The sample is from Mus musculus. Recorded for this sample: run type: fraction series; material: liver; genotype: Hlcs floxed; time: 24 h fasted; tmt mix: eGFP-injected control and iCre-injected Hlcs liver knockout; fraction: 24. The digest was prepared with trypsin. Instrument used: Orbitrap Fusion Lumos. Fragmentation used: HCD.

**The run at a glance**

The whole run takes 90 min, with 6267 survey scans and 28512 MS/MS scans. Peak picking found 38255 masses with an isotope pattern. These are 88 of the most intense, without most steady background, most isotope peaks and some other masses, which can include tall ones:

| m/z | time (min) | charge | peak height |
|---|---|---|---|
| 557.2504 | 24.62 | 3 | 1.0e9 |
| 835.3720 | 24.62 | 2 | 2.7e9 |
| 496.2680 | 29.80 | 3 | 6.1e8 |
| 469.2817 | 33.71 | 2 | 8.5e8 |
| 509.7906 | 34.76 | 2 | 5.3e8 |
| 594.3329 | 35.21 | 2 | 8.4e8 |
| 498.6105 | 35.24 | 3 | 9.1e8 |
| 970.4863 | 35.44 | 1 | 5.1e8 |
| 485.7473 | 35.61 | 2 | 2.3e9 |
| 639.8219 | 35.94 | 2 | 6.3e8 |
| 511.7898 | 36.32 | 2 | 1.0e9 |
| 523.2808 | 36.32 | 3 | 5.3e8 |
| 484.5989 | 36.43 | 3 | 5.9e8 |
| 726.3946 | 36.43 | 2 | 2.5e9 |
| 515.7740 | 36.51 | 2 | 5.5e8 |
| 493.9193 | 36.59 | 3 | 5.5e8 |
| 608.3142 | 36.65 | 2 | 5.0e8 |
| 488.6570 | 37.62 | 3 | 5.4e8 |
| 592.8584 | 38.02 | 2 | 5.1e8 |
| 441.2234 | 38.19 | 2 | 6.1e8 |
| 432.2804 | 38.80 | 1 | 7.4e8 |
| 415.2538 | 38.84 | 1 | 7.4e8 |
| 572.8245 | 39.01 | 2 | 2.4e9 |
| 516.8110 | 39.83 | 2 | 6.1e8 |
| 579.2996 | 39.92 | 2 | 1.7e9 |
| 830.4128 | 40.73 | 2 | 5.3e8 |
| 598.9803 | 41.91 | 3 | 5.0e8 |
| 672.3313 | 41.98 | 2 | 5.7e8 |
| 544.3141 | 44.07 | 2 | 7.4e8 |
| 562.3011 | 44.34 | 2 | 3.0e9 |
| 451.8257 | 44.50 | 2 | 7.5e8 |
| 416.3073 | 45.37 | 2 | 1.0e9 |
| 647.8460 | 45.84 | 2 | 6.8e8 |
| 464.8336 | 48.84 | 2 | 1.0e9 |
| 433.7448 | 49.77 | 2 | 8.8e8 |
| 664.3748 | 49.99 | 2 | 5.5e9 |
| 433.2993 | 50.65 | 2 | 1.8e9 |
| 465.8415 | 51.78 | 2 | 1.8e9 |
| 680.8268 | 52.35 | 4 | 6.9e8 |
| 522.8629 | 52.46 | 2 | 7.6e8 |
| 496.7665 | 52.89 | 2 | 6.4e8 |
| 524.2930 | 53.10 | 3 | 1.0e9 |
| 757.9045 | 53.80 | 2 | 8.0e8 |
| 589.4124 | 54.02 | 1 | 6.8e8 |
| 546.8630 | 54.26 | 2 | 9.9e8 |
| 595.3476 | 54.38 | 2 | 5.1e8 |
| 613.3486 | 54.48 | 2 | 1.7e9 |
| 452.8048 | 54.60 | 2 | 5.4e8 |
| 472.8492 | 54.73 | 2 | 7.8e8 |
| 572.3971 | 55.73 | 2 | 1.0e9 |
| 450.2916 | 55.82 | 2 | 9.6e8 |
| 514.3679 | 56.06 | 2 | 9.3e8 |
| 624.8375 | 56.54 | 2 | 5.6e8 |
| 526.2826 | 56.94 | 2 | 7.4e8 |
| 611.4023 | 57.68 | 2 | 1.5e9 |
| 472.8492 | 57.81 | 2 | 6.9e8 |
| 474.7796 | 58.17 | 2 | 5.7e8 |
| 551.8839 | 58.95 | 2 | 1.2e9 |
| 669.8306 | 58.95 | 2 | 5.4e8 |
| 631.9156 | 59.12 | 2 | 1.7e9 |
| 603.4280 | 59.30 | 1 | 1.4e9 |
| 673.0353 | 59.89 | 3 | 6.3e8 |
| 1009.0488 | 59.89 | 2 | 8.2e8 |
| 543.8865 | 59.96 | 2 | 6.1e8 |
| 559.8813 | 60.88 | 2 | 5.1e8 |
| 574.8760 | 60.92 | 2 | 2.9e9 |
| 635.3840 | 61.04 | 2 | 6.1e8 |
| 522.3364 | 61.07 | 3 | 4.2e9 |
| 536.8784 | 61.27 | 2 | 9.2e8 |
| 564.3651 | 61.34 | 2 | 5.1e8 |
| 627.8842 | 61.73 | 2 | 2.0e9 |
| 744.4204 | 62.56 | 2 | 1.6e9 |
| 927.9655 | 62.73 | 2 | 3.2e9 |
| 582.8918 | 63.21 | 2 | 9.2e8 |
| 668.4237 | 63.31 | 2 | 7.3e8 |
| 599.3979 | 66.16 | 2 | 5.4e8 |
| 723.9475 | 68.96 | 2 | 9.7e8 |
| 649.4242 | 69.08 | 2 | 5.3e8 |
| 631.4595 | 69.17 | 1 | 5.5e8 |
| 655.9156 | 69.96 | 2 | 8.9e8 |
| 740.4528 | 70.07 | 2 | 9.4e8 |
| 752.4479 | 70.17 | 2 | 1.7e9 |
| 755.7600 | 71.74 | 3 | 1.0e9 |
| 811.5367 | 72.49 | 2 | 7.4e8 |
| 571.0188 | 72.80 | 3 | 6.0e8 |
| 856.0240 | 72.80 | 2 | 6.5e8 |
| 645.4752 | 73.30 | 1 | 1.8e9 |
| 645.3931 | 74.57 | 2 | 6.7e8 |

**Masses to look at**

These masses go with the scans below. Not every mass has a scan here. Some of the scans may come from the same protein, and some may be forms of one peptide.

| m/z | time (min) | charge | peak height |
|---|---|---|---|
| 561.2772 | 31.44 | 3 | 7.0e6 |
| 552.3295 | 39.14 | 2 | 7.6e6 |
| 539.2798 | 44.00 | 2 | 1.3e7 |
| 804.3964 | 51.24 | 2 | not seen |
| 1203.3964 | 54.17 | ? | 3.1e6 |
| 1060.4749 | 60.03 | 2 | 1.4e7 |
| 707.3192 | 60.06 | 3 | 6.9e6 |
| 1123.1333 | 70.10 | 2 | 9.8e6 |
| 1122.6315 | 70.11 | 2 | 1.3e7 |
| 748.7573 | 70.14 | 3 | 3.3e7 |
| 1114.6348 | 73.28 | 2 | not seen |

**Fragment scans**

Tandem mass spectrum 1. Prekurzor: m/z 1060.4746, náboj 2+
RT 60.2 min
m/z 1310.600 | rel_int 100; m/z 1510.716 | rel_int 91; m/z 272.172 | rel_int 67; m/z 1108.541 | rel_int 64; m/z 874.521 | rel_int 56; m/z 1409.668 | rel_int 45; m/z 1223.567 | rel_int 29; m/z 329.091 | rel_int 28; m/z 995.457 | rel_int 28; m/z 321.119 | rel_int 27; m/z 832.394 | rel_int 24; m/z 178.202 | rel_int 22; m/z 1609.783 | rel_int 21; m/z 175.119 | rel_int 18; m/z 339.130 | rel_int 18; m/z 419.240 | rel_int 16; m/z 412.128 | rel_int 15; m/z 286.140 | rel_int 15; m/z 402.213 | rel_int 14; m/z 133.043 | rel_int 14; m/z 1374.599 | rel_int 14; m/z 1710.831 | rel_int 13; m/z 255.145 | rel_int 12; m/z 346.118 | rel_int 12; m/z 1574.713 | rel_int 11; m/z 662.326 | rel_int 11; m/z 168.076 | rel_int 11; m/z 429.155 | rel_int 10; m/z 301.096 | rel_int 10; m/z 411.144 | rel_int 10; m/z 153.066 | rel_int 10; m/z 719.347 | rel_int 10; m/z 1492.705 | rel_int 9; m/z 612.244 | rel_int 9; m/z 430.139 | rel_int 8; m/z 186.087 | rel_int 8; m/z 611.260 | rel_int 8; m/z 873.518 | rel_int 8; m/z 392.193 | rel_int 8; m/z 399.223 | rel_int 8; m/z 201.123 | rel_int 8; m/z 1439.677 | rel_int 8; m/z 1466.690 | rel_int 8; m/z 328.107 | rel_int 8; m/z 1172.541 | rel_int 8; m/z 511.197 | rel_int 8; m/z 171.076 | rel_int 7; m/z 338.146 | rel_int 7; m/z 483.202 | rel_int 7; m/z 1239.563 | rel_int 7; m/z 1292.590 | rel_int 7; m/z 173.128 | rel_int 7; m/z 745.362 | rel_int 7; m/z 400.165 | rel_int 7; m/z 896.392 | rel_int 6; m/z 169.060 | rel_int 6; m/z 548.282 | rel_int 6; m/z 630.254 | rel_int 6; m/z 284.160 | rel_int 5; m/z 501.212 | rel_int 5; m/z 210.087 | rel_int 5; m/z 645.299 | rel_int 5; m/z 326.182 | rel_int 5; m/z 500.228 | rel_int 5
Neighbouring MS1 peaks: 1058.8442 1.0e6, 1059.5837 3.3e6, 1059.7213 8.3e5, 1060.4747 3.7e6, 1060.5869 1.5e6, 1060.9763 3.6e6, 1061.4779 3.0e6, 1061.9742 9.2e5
Annotation:
- 133.043: imm C(cam)
- 168.076: b2-H2O
- 169.060: b2-NH3
- 175.119: y1
- 186.087: b2
- 255.145: y2-NH3
- 272.172: y2
- 328.107: b3-H2O
- 329.091: b3-NH3
- 346.118: b3
- 429.155: b4-H2O
- 430.139: b4-NH3
- 548.282: y4
- 630.254: b6-NH3
- 645.299: y5-NH3
- 662.326: y5
- 745.362: y6-CH4SO
- 832.394: y7-CH4SO
- 896.392: y7
- 995.457: y8-CH4SO
- 1108.541: y9-CH4SO
- 1172.541: y9
- 1223.567: y10-CH4SO
- 1310.600: y11-CH4SO
- 1374.599: y11
- 1409.668: y12-CH4SO
- 1510.716: y13-CH4SO
- 1574.713: y13
- 1609.783: y14-CH4SO
- 1710.831: y15-CH4SO
Plausible peptides:
  QGC[+57.0215]TVTVSDLYSM[+15.9949]NFEPR (fairly high, 95%)

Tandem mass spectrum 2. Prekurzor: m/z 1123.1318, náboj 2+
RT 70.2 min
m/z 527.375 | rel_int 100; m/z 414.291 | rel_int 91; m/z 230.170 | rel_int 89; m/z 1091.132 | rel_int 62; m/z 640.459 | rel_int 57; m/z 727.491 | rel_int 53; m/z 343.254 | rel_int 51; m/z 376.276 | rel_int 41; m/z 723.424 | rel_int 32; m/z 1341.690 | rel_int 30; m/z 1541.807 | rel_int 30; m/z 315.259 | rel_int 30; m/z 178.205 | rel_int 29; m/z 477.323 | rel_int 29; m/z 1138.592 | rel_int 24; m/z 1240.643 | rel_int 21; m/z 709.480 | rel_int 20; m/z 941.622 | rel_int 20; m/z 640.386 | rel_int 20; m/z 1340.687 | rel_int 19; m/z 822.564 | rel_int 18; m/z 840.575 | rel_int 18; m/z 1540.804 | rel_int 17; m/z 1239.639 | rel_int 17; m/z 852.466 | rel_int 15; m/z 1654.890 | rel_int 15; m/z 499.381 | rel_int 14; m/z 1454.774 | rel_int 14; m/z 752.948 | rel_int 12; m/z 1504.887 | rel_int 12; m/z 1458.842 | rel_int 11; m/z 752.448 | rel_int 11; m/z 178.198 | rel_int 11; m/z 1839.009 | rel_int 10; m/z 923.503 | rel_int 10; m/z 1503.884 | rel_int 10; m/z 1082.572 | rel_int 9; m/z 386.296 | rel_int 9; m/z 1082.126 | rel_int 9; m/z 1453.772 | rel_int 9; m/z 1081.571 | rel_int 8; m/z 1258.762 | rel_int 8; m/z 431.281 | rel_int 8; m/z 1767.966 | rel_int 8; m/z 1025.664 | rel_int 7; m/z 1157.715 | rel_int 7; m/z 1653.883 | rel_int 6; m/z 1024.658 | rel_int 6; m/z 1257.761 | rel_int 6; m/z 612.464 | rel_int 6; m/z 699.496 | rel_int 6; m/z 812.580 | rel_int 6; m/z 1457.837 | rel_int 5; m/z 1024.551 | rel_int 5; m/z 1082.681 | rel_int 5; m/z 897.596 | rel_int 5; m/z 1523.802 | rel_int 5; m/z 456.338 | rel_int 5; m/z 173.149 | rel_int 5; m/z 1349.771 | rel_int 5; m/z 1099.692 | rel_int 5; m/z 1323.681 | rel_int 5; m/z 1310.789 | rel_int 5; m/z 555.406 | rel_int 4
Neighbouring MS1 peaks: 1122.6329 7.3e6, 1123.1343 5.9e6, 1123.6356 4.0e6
Annotation:
- 230.170: tag ion
- 315.259: a1
- 343.254: b1
- 376.276: y1
- 386.296: a2
- 414.291: b2
- 477.323: y2
- 499.381: a3
- 527.375: b3
- 612.464: a4
- 640.386: y3
- 640.459: b4
- 699.496: a5
- 709.480: b5-H2O
- 723.424: y4-CH4SO
- 727.491: b5
- 812.580: a6
- 822.564: b6-H2O
- 840.575: b6
- 852.466: y5-CH4SO
- 923.503: y6-CH4SO
- 941.622: b7
- 1024.551: y7-CH4SO
- 1024.658: b8-H2O
- 1025.664: b8-H2O isotope
- 1081.571: y8-CH4SO
- 1082.572: y8-CH4SO isotope
- 1099.692: b9
- 1138.592: y9-CH4SO
- 1239.639: y10-CH4SO
- 1240.643: y10-CH4SO isotope
- 1257.761: b11
- 1258.762: b11 isotope
- 1310.789: b12-H2O
- 1340.687: y11-CH4SO
- 1341.690: y11-CH4SO isotope
- 1453.772: y12-CH4SO
- 1454.774: y12-CH4SO isotope
- 1457.837: b13
- 1458.842: b13 isotope
- 1540.804: y13-CH4SO
- 1541.807: y13-CH4SO isotope
- 1653.883: y14-CH4SO
- 1654.890: y14-CH4SO isotope
Plausible peptides:
  [+229.1629]-LALLSLTTGGTAEM[+15.9949]YTK[+229.1629] picked at isotope +1 (high, 99%)

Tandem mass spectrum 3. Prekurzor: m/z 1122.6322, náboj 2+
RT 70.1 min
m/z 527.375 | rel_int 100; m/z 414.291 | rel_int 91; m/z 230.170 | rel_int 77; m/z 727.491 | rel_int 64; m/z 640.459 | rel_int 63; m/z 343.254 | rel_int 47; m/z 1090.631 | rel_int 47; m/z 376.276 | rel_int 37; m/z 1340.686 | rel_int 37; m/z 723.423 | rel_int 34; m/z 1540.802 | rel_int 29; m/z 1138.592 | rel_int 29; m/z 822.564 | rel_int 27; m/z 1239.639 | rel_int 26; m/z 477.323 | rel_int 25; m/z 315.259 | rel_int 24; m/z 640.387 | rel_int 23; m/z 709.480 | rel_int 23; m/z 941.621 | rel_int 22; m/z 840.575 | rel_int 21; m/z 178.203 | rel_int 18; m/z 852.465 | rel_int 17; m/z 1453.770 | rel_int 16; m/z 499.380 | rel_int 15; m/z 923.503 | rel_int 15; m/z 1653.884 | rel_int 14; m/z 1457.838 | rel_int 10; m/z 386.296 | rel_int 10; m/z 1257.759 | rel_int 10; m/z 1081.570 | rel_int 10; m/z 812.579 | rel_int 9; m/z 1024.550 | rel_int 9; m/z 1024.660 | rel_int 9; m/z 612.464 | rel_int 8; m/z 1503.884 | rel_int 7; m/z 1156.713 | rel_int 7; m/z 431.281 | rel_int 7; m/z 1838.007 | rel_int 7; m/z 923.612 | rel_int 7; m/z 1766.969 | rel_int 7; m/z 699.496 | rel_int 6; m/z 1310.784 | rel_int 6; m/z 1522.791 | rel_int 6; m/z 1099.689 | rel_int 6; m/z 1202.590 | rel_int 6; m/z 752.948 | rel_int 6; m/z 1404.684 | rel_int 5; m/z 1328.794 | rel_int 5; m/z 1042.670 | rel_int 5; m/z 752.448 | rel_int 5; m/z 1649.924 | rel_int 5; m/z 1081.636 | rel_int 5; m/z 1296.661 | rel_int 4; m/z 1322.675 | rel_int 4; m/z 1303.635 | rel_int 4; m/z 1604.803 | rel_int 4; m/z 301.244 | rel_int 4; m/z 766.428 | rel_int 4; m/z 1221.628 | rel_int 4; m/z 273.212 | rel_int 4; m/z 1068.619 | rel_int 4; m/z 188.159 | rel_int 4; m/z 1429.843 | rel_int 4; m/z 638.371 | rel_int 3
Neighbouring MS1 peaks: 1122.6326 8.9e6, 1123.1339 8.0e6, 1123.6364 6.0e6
Annotation:
- 230.170: tag ion
- 315.259: a1
- 343.254: b1
- 376.276: y1
- 386.296: a2
- 414.291: b2
- 477.323: y2
- 499.380: a3
- 527.375: b3
- 612.464: a4
- 640.387: y3
- 640.459: b4
- 699.496: a5
- 709.480: b5-H2O
- 723.423: y4-CH4SO
- 727.491: b5
- 812.579: a6
- 822.564: b6-H2O
- 840.575: b6
- 852.465: y5-CH4SO
- 923.503: y6-CH4SO
- 923.612: b7-H2O
- 941.621: b7
- 1024.550: y7-CH4SO
- 1024.660: b8-H2O
- 1042.670: b8
- 1081.570: y8-CH4SO
- 1090.631: precursor-CH4SO 2+
- 1099.689: b9
- 1138.592: y9-CH4SO
- 1156.713: b10
- 1202.590: y9
- 1239.639: y10-CH4SO
- 1257.759: b11
- 1303.635: y10
- 1310.784: b12-H2O
- 1328.794: b12
- 1340.686: y11-CH4SO
- 1404.684: y11
- 1429.843: a13
- 1453.770: y12-CH4SO
- 1457.838: b13
- 1540.802: y13-CH4SO
- 1604.803: y13
- 1653.884: y14-CH4SO
- 1766.969: y15-CH4SO
- 1838.007: y16-CH4SO
Plausible peptides:
  [+229.1629]-LALLSLTTGGTAEM[+15.9949]YTK[+229.1629] (high, 99%)

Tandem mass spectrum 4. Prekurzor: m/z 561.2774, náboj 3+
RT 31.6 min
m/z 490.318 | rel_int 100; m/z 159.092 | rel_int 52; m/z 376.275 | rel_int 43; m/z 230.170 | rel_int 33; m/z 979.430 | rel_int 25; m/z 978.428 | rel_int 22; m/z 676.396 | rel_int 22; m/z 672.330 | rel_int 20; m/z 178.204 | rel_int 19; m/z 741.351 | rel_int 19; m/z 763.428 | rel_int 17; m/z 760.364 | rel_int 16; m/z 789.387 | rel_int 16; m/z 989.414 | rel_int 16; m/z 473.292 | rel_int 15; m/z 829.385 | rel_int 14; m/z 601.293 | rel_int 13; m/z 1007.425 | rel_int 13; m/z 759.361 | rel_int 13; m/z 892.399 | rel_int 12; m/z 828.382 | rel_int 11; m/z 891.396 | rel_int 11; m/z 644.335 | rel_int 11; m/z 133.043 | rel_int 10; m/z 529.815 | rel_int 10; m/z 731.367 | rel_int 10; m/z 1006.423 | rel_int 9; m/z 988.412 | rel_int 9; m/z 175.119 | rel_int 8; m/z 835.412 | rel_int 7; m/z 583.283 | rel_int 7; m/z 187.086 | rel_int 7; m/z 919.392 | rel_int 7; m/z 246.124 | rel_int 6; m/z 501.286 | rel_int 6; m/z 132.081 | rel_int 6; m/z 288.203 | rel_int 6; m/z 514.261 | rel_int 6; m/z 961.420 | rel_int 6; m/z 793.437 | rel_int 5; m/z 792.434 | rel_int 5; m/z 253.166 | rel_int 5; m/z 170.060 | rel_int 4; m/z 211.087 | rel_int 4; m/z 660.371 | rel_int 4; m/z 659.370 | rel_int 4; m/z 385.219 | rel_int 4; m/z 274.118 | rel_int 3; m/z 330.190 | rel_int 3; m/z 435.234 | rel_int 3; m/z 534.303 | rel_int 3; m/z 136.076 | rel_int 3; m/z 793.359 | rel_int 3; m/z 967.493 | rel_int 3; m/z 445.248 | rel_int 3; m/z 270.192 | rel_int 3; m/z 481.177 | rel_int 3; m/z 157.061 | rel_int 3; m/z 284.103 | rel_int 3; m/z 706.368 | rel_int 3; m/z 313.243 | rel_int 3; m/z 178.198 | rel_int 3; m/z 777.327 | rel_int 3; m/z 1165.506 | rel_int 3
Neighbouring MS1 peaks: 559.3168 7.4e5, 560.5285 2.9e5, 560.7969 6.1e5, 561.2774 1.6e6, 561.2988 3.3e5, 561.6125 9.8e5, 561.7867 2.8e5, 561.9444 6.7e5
Annotation:
- 133.043: imm C(cam)
- 159.092: imm W
- 230.170: tag ion
- 246.124: int(SW-CO)
- 253.166: b2-NH3
- 270.192: b2
- 274.118: int(SW)
- 330.190: y3-NH3 2+
- 376.275: y1
- 385.219: b3
- 473.292: y2-NH3
- 490.318: y2
- 514.261: b4
- 583.283: b5-H2O
- 601.293: b5
- 644.335: a6
- 659.370: y3-NH3
- 672.330: b6
- 676.396: y3
- 731.367: a7
- 741.351: b7-H2O
- 759.361: b7
- 763.428: y4
- 891.396: a8
- 892.399: a8 isotope
- 919.392: b8
- 978.428: a9
- 979.430: a9 isotope
- 988.412: b9-H2O
- 1006.423: b9
Plausible peptides:
  IRDESASC[+57.0215]SWNK[+229.1629] (high, 99%)

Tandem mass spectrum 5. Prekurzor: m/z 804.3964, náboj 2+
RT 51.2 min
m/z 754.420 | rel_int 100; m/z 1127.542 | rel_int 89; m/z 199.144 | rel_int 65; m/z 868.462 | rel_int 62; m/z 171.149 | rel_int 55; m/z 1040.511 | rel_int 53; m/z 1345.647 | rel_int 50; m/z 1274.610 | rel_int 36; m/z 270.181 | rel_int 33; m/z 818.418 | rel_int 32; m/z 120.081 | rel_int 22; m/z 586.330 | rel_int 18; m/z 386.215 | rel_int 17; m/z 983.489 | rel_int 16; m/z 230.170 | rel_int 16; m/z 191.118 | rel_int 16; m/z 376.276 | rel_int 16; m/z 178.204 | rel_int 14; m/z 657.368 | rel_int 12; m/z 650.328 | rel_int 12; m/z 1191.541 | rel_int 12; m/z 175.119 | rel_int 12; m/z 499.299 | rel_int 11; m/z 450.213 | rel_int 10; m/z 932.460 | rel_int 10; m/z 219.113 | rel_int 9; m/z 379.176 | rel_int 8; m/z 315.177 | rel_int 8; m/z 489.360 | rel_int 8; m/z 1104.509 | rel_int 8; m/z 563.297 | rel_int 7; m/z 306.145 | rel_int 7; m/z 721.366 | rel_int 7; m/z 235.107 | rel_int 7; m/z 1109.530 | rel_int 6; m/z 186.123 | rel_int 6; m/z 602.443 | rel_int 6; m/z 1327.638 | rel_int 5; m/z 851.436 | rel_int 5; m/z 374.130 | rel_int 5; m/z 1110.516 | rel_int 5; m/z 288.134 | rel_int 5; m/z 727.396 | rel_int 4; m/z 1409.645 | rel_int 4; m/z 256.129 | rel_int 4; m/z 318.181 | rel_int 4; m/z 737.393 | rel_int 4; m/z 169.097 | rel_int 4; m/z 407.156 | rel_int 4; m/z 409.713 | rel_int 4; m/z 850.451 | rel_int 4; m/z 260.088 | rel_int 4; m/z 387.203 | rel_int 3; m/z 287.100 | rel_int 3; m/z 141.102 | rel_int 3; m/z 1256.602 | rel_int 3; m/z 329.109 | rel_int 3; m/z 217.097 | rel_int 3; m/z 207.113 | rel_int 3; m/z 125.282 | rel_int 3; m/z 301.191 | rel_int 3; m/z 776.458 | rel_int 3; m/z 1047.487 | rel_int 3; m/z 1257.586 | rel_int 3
Annotation:
- 120.081: imm F
- 171.149: a2
- 175.119: y1
- 199.144: b2
- 256.129: int(PAS)
- 260.088: int(SGD)
- 270.181: b3
- 287.100: int(GDN)
- 288.134: int(AFS-H2O)
- 306.145: int(AFS)
- 315.177: y3-CH4SO
- 318.181: int(VAF)
- 374.130: int(SGDN)
- 379.176: y3
- 386.215: y4-CH4SO
- 407.156: int(FSGD)
- 409.713: y8 2+
- 450.213: y4
- 499.299: y5-CH4SO
- 563.297: y5
- 586.330: y6-CH4SO
- 650.328: y6
- 657.368: y7-CH4SO
- 721.366: y7
- 754.420: y8-CH4SO
- 818.418: y8
- 868.462: y9-CH4SO
- 932.460: y9
- 983.489: y10-CH4SO
- 1040.511: y11-CH4SO
- 1047.487: y10
- 1104.509: y11
- 1127.542: y12-CH4SO
- 1191.541: y12
- 1274.610: y13-CH4SO
- 1345.647: y14-CH4SO
- 1409.645: y14
Plausible peptides:
  VVAFSGDNPASLAGM[+15.9949]R (high, 99%)

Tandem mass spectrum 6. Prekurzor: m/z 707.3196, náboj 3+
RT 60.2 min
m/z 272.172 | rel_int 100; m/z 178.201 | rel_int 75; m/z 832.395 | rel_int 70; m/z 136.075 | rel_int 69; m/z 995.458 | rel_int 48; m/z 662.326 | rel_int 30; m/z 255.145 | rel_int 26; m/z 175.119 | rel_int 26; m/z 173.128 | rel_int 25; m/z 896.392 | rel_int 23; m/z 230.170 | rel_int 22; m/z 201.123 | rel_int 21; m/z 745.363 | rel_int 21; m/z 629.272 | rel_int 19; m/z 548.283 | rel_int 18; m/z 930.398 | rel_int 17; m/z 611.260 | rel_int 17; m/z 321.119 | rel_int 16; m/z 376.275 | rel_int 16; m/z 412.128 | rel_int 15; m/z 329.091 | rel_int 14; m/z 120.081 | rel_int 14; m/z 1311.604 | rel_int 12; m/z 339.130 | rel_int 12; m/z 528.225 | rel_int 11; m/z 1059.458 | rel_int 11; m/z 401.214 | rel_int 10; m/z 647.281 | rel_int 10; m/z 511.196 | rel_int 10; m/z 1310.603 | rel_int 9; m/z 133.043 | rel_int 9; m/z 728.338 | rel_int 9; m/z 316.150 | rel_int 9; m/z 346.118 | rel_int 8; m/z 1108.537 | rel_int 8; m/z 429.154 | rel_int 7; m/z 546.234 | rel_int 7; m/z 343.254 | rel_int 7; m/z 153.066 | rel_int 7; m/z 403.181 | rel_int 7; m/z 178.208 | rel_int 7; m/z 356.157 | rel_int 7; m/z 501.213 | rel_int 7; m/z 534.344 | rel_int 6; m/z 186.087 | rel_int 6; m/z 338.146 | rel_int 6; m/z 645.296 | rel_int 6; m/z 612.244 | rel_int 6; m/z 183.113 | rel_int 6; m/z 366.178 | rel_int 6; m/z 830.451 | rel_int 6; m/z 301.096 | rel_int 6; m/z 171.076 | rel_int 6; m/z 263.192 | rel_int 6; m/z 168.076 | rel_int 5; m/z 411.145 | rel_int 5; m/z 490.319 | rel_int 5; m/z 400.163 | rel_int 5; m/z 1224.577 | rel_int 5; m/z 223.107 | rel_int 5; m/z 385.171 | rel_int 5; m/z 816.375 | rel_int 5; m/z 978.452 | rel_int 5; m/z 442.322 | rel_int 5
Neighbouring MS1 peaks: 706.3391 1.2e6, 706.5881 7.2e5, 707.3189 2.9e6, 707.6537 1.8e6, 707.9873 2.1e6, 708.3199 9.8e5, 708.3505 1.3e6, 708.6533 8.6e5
The same neutral mass as scan 1, in a different charge state and at about the same time. Recurring here: that scan's b2, b3, y1, y2, y4, y5 and y7.
Annotation:
- 120.081: imm F
- 133.043: imm C(cam)
- 136.075: imm Y
- 168.076: b2-H2O
- 173.128: int(TV-CO)
- 175.119: y1
- 183.113: int(TV-H2O)
- 186.087: b2
- 201.123: int(TV)
- 255.145: y2-NH3
- 272.172: y2
- 316.150: int(SDL)
- 329.091: b3-NH3
- 346.118: b3
- 401.214: y3
- 403.181: int(TVSD)
- 429.154: b4-H2O
- 528.225: b5-H2O
- 546.234: b5
- 548.283: y4
- 629.272: b6-H2O
- 645.296: y5-NH3
- 647.281: b6
- 662.326: y5
- 728.338: b7-H2O
- 745.363: y6-CH4SO
- 832.395: y7-CH4SO
- 896.392: y7
- 930.398: b9-H2O
- 995.458: y8-CH4SO
- 1059.458: y8
- 1108.537: y9-CH4SO
- 1310.603: y11-CH4SO
- 1311.604: y11-CH4SO isotope
Plausible peptides:
  QGC[+57.0215]TVTVSDLYSM[+15.9949]NFEPR (high, 99%)

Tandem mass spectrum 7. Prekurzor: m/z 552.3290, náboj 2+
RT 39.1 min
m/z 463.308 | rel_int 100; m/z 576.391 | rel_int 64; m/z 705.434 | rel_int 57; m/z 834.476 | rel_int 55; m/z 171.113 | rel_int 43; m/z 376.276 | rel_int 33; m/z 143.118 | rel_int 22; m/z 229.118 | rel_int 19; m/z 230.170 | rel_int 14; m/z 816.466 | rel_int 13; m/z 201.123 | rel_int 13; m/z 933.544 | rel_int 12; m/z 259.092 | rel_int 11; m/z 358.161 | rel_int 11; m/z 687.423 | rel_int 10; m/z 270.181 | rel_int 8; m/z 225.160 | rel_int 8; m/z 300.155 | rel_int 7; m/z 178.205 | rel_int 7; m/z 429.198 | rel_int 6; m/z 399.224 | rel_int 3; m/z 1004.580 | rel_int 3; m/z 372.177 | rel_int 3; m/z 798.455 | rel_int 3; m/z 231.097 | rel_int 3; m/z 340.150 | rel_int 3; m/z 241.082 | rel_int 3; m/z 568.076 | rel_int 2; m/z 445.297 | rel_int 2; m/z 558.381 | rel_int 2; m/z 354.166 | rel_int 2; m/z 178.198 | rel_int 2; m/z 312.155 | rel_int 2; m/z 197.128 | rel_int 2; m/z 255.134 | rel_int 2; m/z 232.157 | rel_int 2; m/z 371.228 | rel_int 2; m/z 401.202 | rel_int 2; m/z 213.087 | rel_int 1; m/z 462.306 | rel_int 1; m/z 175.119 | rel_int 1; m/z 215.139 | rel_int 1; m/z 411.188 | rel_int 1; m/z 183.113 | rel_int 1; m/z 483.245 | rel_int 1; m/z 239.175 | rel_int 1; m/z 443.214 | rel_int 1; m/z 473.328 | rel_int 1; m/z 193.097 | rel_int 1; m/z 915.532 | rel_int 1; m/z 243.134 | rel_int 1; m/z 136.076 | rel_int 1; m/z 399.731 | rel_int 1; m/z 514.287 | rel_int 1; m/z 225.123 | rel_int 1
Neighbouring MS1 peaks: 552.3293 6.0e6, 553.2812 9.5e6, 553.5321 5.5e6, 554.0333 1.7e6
Annotation:
- 143.118: a2
- 171.113: b2
- 183.113: int(LS-H2O)
- 201.123: int(LS)
- 215.139: int(EL-CO)
- 225.123: int(EL-H2O)
- 229.118: int(VE)
- 230.170: tag ion
- 231.097: int(EE-CO)
- 241.082: int(EE-H2O)
- 243.134: int(EL)
- 259.092: int(EE)
- 270.181: b3
- 300.155: int(AVE)
- 340.150: int(VEE-H2O)
- 354.166: int(EEL-H2O)
- 358.161: int(VEE)
- 371.228: a4
- 372.177: int(EEL)
- 376.276: y1
- 399.224: b4
- 429.198: int(AVEE)
- 445.297: y2-H2O
- 463.308: y2
- 558.381: y3-H2O
- 576.391: y3
- 687.423: y4-H2O
- 705.434: y4
- 816.466: y5-H2O
- 834.476: y5
- 915.532: y6-H2O
- 933.544: y6
- 1004.580: y7
Plausible peptides:
  VAVEELSK[+229.1629] (high, 99%)

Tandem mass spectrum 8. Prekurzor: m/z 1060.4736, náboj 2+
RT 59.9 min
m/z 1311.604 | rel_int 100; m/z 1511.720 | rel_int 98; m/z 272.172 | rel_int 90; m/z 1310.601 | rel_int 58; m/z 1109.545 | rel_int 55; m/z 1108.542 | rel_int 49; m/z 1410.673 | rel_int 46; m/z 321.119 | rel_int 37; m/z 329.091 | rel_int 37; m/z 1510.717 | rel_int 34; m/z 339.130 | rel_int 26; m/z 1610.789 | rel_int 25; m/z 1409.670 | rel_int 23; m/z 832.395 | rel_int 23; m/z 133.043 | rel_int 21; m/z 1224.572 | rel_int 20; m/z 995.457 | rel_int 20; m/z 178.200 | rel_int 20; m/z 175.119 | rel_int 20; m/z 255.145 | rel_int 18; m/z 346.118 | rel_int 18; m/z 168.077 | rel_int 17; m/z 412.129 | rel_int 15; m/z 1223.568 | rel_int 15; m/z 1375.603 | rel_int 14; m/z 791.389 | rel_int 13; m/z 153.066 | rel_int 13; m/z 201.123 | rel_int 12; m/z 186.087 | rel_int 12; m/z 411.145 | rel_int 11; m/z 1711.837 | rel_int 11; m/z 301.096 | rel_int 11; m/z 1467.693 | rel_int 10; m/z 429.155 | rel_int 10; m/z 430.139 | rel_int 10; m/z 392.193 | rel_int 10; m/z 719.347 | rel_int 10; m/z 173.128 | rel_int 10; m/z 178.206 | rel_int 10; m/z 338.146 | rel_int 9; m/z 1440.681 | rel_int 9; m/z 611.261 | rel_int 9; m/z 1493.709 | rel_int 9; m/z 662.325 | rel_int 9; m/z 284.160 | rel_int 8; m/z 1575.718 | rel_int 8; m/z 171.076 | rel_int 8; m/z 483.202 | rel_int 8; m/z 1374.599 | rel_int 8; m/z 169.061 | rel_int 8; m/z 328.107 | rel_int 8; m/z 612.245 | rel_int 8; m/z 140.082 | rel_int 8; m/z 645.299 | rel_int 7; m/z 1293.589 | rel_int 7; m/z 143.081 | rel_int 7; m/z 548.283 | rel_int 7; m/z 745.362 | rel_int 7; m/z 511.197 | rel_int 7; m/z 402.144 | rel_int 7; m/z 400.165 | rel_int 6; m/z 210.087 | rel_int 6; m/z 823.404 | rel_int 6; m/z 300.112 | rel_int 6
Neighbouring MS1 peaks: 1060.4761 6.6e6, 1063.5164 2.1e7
Same precursor as scan 1 and at about the same time. The peaks in common include scan 1's b2, b3, y1, y2, y4, y5 and y11.
Annotation:
- 133.043: imm C(cam)
- 168.077: b2-H2O
- 169.061: b2-NH3
- 175.119: y1
- 186.087: b2
- 255.145: y2-NH3
- 272.172: y2
- 328.107: b3-H2O
- 329.091: b3-NH3
- 346.118: b3
- 429.155: b4-H2O
- 430.139: b4-NH3
- 548.283: y4
- 645.299: y5-NH3
- 662.325: y5
- 745.362: y6-CH4SO
- 832.395: y7-CH4SO
- 995.457: y8-CH4SO
- 1108.542: y9-CH4SO
- 1109.545: y9-CH4SO isotope
- 1223.568: y10-CH4SO
- 1224.572: y10-CH4SO isotope
- 1293.589: b12-H2O
- 1310.601: y11-CH4SO
- 1374.599: y11
- 1409.670: y12-CH4SO
- 1510.717: y13-CH4SO
Plausible peptides:
  QGC[+57.0215]TVTVSDLYSM[+15.9949]NFEPR (high, 99%)

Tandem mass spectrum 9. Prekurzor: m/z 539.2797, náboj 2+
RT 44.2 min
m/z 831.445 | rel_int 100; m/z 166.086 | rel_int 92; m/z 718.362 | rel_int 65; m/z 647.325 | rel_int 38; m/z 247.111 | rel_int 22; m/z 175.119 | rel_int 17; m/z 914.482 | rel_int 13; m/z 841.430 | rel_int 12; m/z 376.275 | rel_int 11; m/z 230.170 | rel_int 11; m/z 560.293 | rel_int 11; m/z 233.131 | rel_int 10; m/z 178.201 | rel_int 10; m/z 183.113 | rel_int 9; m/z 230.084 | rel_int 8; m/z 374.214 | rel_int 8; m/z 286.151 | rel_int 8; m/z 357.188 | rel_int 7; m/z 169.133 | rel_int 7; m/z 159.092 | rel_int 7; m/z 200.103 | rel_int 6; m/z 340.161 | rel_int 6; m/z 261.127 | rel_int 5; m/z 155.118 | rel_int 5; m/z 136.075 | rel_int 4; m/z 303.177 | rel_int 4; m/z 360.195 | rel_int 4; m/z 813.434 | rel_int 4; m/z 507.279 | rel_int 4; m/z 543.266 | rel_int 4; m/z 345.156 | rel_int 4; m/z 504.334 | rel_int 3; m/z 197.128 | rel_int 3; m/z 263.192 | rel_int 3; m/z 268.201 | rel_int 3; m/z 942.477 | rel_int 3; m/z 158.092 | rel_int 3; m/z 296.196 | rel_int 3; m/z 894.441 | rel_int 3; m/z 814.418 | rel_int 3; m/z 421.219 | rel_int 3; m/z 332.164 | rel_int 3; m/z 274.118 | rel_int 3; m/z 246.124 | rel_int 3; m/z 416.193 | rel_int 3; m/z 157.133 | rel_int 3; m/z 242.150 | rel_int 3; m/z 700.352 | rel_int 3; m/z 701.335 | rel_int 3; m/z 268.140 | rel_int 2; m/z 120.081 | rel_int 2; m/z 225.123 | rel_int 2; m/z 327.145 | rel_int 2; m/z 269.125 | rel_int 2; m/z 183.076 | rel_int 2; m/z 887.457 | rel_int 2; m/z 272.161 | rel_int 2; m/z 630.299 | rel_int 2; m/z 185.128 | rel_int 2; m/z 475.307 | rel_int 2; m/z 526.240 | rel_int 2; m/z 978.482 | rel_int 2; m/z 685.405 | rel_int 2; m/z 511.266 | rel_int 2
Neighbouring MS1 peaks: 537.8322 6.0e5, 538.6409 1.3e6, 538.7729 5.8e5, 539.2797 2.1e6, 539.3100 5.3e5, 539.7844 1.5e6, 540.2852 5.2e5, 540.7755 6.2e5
Annotation:
- 157.133: int(LA-CO)
- 158.092: y1-NH3
- 159.092: imm W
- 175.119: y1
- 183.113: b2-CH4SO
- 185.128: int(LA)
- 200.103: int(AQ)
- 233.131: int(M[+15.9949]L-CO)
- 246.124: int(SW-CO)
- 247.111: b2
- 261.127: int(M[+15.9949]L)
- 272.161: int(LAS)
- 274.118: int(SW)
- 286.151: y2-NH3
- 296.196: b3-CH4SO
- 303.177: y2
- 327.145: int(ASW-H2O)
- 332.164: int(M[+15.9949]LA)
- 345.156: int(ASW)
- 357.188: y3-NH3
- 360.195: b3
- 374.214: y3
- 416.193: int(ASWA)
- 507.279: precursor-CH4SO 2+
- 543.266: y4-NH3
- 560.293: y4
- 630.299: y5-NH3
- 647.325: y5
- 700.352: y6-H2O
- 701.335: y6-NH3
- 718.362: y6
- 813.434: y7-H2O
- 814.418: y7-NH3
- 831.445: y7
- 914.482: y8-CH4SO
- 978.482: y8
Plausible peptides:
  VM[+15.9949]LASWAQR (high, 99%)

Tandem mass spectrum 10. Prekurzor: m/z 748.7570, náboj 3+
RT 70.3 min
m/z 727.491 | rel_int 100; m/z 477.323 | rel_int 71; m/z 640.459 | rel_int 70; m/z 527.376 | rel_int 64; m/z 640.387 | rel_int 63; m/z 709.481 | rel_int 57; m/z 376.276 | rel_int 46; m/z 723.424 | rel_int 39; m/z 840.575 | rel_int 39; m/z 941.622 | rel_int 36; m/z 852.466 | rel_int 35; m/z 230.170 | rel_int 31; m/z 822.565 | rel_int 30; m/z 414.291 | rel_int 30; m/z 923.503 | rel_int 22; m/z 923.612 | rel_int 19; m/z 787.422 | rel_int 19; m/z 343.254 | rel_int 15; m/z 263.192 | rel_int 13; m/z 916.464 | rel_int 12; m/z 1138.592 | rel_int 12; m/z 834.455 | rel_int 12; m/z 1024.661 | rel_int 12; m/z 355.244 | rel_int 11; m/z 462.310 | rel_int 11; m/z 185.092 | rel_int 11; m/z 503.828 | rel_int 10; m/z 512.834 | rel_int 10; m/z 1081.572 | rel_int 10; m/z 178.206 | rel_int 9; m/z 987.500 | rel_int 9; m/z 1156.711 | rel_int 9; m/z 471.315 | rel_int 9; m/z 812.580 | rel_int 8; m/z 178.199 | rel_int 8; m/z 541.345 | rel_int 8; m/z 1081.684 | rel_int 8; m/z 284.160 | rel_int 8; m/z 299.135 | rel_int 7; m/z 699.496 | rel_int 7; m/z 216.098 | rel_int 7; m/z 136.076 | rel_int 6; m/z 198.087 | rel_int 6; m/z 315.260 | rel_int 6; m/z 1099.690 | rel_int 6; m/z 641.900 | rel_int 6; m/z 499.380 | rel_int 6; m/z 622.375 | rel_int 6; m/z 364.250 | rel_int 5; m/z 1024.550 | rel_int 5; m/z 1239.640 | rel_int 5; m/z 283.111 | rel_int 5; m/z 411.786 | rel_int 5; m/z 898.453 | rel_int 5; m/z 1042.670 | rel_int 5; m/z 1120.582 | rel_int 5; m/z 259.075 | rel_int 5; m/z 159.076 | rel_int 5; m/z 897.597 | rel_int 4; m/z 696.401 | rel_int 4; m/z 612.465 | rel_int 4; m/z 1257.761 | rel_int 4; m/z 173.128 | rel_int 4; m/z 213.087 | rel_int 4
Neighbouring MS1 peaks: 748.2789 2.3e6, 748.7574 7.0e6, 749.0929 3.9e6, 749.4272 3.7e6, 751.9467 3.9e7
The same neutral mass as scan 3, in a different charge state and at about the same time. Recurring here: that scan's b7, b8, b9, b10, b11, y1, y2 and y3.
Annotation:
- 136.076: imm Y
- 159.076: int(TG)
- 198.087: int(TGG-H2O)
- 216.098: int(TGG)
- 230.170: tag ion
- 315.260: a1
- 343.254: b1
- 376.276: y1
- 414.291: b2
- 477.323: y2
- 499.380: a3
- 527.376: b3
- 612.465: a4
- 622.375: y3-H2O
- 640.387: y3
- 640.459: b4
- 699.496: a5
- 709.481: b5-H2O
- 723.424: y4-CH4SO
- 727.491: b5
- 787.422: y4
- 812.580: a6
- 822.565: b6-H2O
- 840.575: b6
- 852.466: y5-CH4SO
- 898.453: y5-H2O
- 916.464: y5
- 923.503: y6-CH4SO
- 923.612: b7-H2O
- 941.622: b7
- 987.500: y6
- 1024.550: y7-CH4SO
- 1024.661: b8-H2O
- 1042.670: b8
- 1081.572: y8-CH4SO
- 1081.684: b9-H2O
- 1099.690: b9
- 1138.592: y9-CH4SO
- 1156.711: b10
- 1239.640: y10-CH4SO
- 1257.761: b11
Plausible peptides:
  [+229.1629]-LALLSLTTGGTAEM[+15.9949]YTK[+229.1629] (high, 99%)

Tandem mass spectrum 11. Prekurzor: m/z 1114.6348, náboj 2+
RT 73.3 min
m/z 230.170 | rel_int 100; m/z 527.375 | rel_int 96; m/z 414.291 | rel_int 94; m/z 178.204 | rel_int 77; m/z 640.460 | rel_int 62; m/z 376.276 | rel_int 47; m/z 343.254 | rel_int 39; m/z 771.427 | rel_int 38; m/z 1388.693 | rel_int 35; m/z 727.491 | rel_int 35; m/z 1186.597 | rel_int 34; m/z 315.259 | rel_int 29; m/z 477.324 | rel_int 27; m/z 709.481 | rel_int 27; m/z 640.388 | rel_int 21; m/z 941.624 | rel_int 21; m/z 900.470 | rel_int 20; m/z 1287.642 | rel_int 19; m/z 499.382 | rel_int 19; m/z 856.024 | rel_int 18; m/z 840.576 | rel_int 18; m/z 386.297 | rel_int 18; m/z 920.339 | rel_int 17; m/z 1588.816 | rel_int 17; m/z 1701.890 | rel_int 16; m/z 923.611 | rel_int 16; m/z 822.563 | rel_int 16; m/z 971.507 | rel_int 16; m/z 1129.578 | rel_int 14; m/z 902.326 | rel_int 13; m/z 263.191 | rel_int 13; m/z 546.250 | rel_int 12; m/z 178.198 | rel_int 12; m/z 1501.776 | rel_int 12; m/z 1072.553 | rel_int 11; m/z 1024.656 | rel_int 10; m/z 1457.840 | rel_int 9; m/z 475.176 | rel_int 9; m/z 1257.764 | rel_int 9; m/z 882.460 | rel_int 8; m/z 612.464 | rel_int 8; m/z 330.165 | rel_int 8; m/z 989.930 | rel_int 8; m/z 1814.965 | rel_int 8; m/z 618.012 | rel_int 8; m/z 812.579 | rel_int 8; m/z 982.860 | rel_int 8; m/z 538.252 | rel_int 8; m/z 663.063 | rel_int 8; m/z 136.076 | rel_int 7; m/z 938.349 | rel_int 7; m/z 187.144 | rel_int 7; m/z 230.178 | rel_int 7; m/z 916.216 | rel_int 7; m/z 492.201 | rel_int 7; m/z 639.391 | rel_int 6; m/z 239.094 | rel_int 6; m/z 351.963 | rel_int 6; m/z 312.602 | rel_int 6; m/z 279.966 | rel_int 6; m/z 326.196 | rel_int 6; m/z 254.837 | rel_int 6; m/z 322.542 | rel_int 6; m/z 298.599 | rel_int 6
Against scan 10, the neutral mass is about 15.99 Da lighter. The peaks in common include that scan's b4, b5, b6, b7, b11, y1, y2 and y3. Moved by the same mass: scan 10's y4 to 771.427, y5 to 900.470, y6 to 971.507.
Annotation:
- 136.076: imm Y
- 230.170: tag ion
- 315.259: a1
- 343.254: b1
- 376.276: y1
- 386.297: a2
- 414.291: b2
- 477.324: y2
- 499.382: a3
- 527.375: b3
- 612.464: a4
- 640.388: y3
- 640.460: b4
- 709.481: b5-H2O
- 727.491: b5
- 771.427: y4
- 812.579: a6
- 822.563: b6-H2O
- 840.576: b6
- 882.460: y5-H2O
- 900.470: y5
- 923.611: b7-H2O
- 941.624: b7
- 971.507: y6
- 1024.656: b8-H2O
- 1072.553: y7
- 1129.578: y8
- 1186.597: y9
- 1257.764: b11
- 1287.642: y10
- 1388.693: y11
- 1457.840: b13
- 1501.776: y12
- 1588.816: y13
- 1701.890: y14
- 1814.965: y15
Plausible peptides:
  [+229.1629]-LALLSLTTGGTAEMYTK[+229.1629] (high, 99%)

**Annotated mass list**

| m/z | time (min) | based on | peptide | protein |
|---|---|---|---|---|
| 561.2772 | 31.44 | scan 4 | IRDESASC[+57.0215]SWNK[+229.1629] | Xylb |
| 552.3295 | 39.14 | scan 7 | VAVEELSK[+229.1629] | Nqo2 |
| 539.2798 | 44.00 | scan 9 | VM[+15.9949]LASWAQR | Nqo2 |
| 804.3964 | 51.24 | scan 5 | VVAFSGDNPASLAGM[+15.9949]R | Xylb |
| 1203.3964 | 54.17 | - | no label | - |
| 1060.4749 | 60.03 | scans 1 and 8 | QGC[+57.0215]TVTVSDLYSM[+15.9949]NFEPR | Nqo2 |
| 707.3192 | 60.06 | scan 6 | QGC[+57.0215]TVTVSDLYSM[+15.9949]NFEPR | Nqo2 |
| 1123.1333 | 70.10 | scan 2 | [+229.1629]-LALLSLTTGGTAEM[+15.9949]YTK[+229.1629] picked at isotope +1 | Nqo2 |
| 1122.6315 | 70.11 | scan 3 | [+229.1629]-LALLSLTTGGTAEM[+15.9949]YTK[+229.1629] | Nqo2 |
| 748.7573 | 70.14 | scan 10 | [+229.1629]-LALLSLTTGGTAEM[+15.9949]YTK[+229.1629] | Nqo2 |
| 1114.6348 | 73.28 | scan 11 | [+229.1629]-LALLSLTTGGTAEMYTK[+229.1629] | Nqo2 |

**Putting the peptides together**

- Scans 1, 2, 3, 6, 7, 8, 9, 10 and 11: 4 peptides of Ribosyldihydronicotinamide dehydrogenase [quinone] (Nqo2, Q9JI75). These scans cover residues 25-50, 142-158 and 203-211 of its 231 residues.
- Scans 4 and 5: 2 peptides of Xylulose kinase (Xylb, Q3TNA1). These scans cover residues 289-304 and 361-372 of its 551 residues.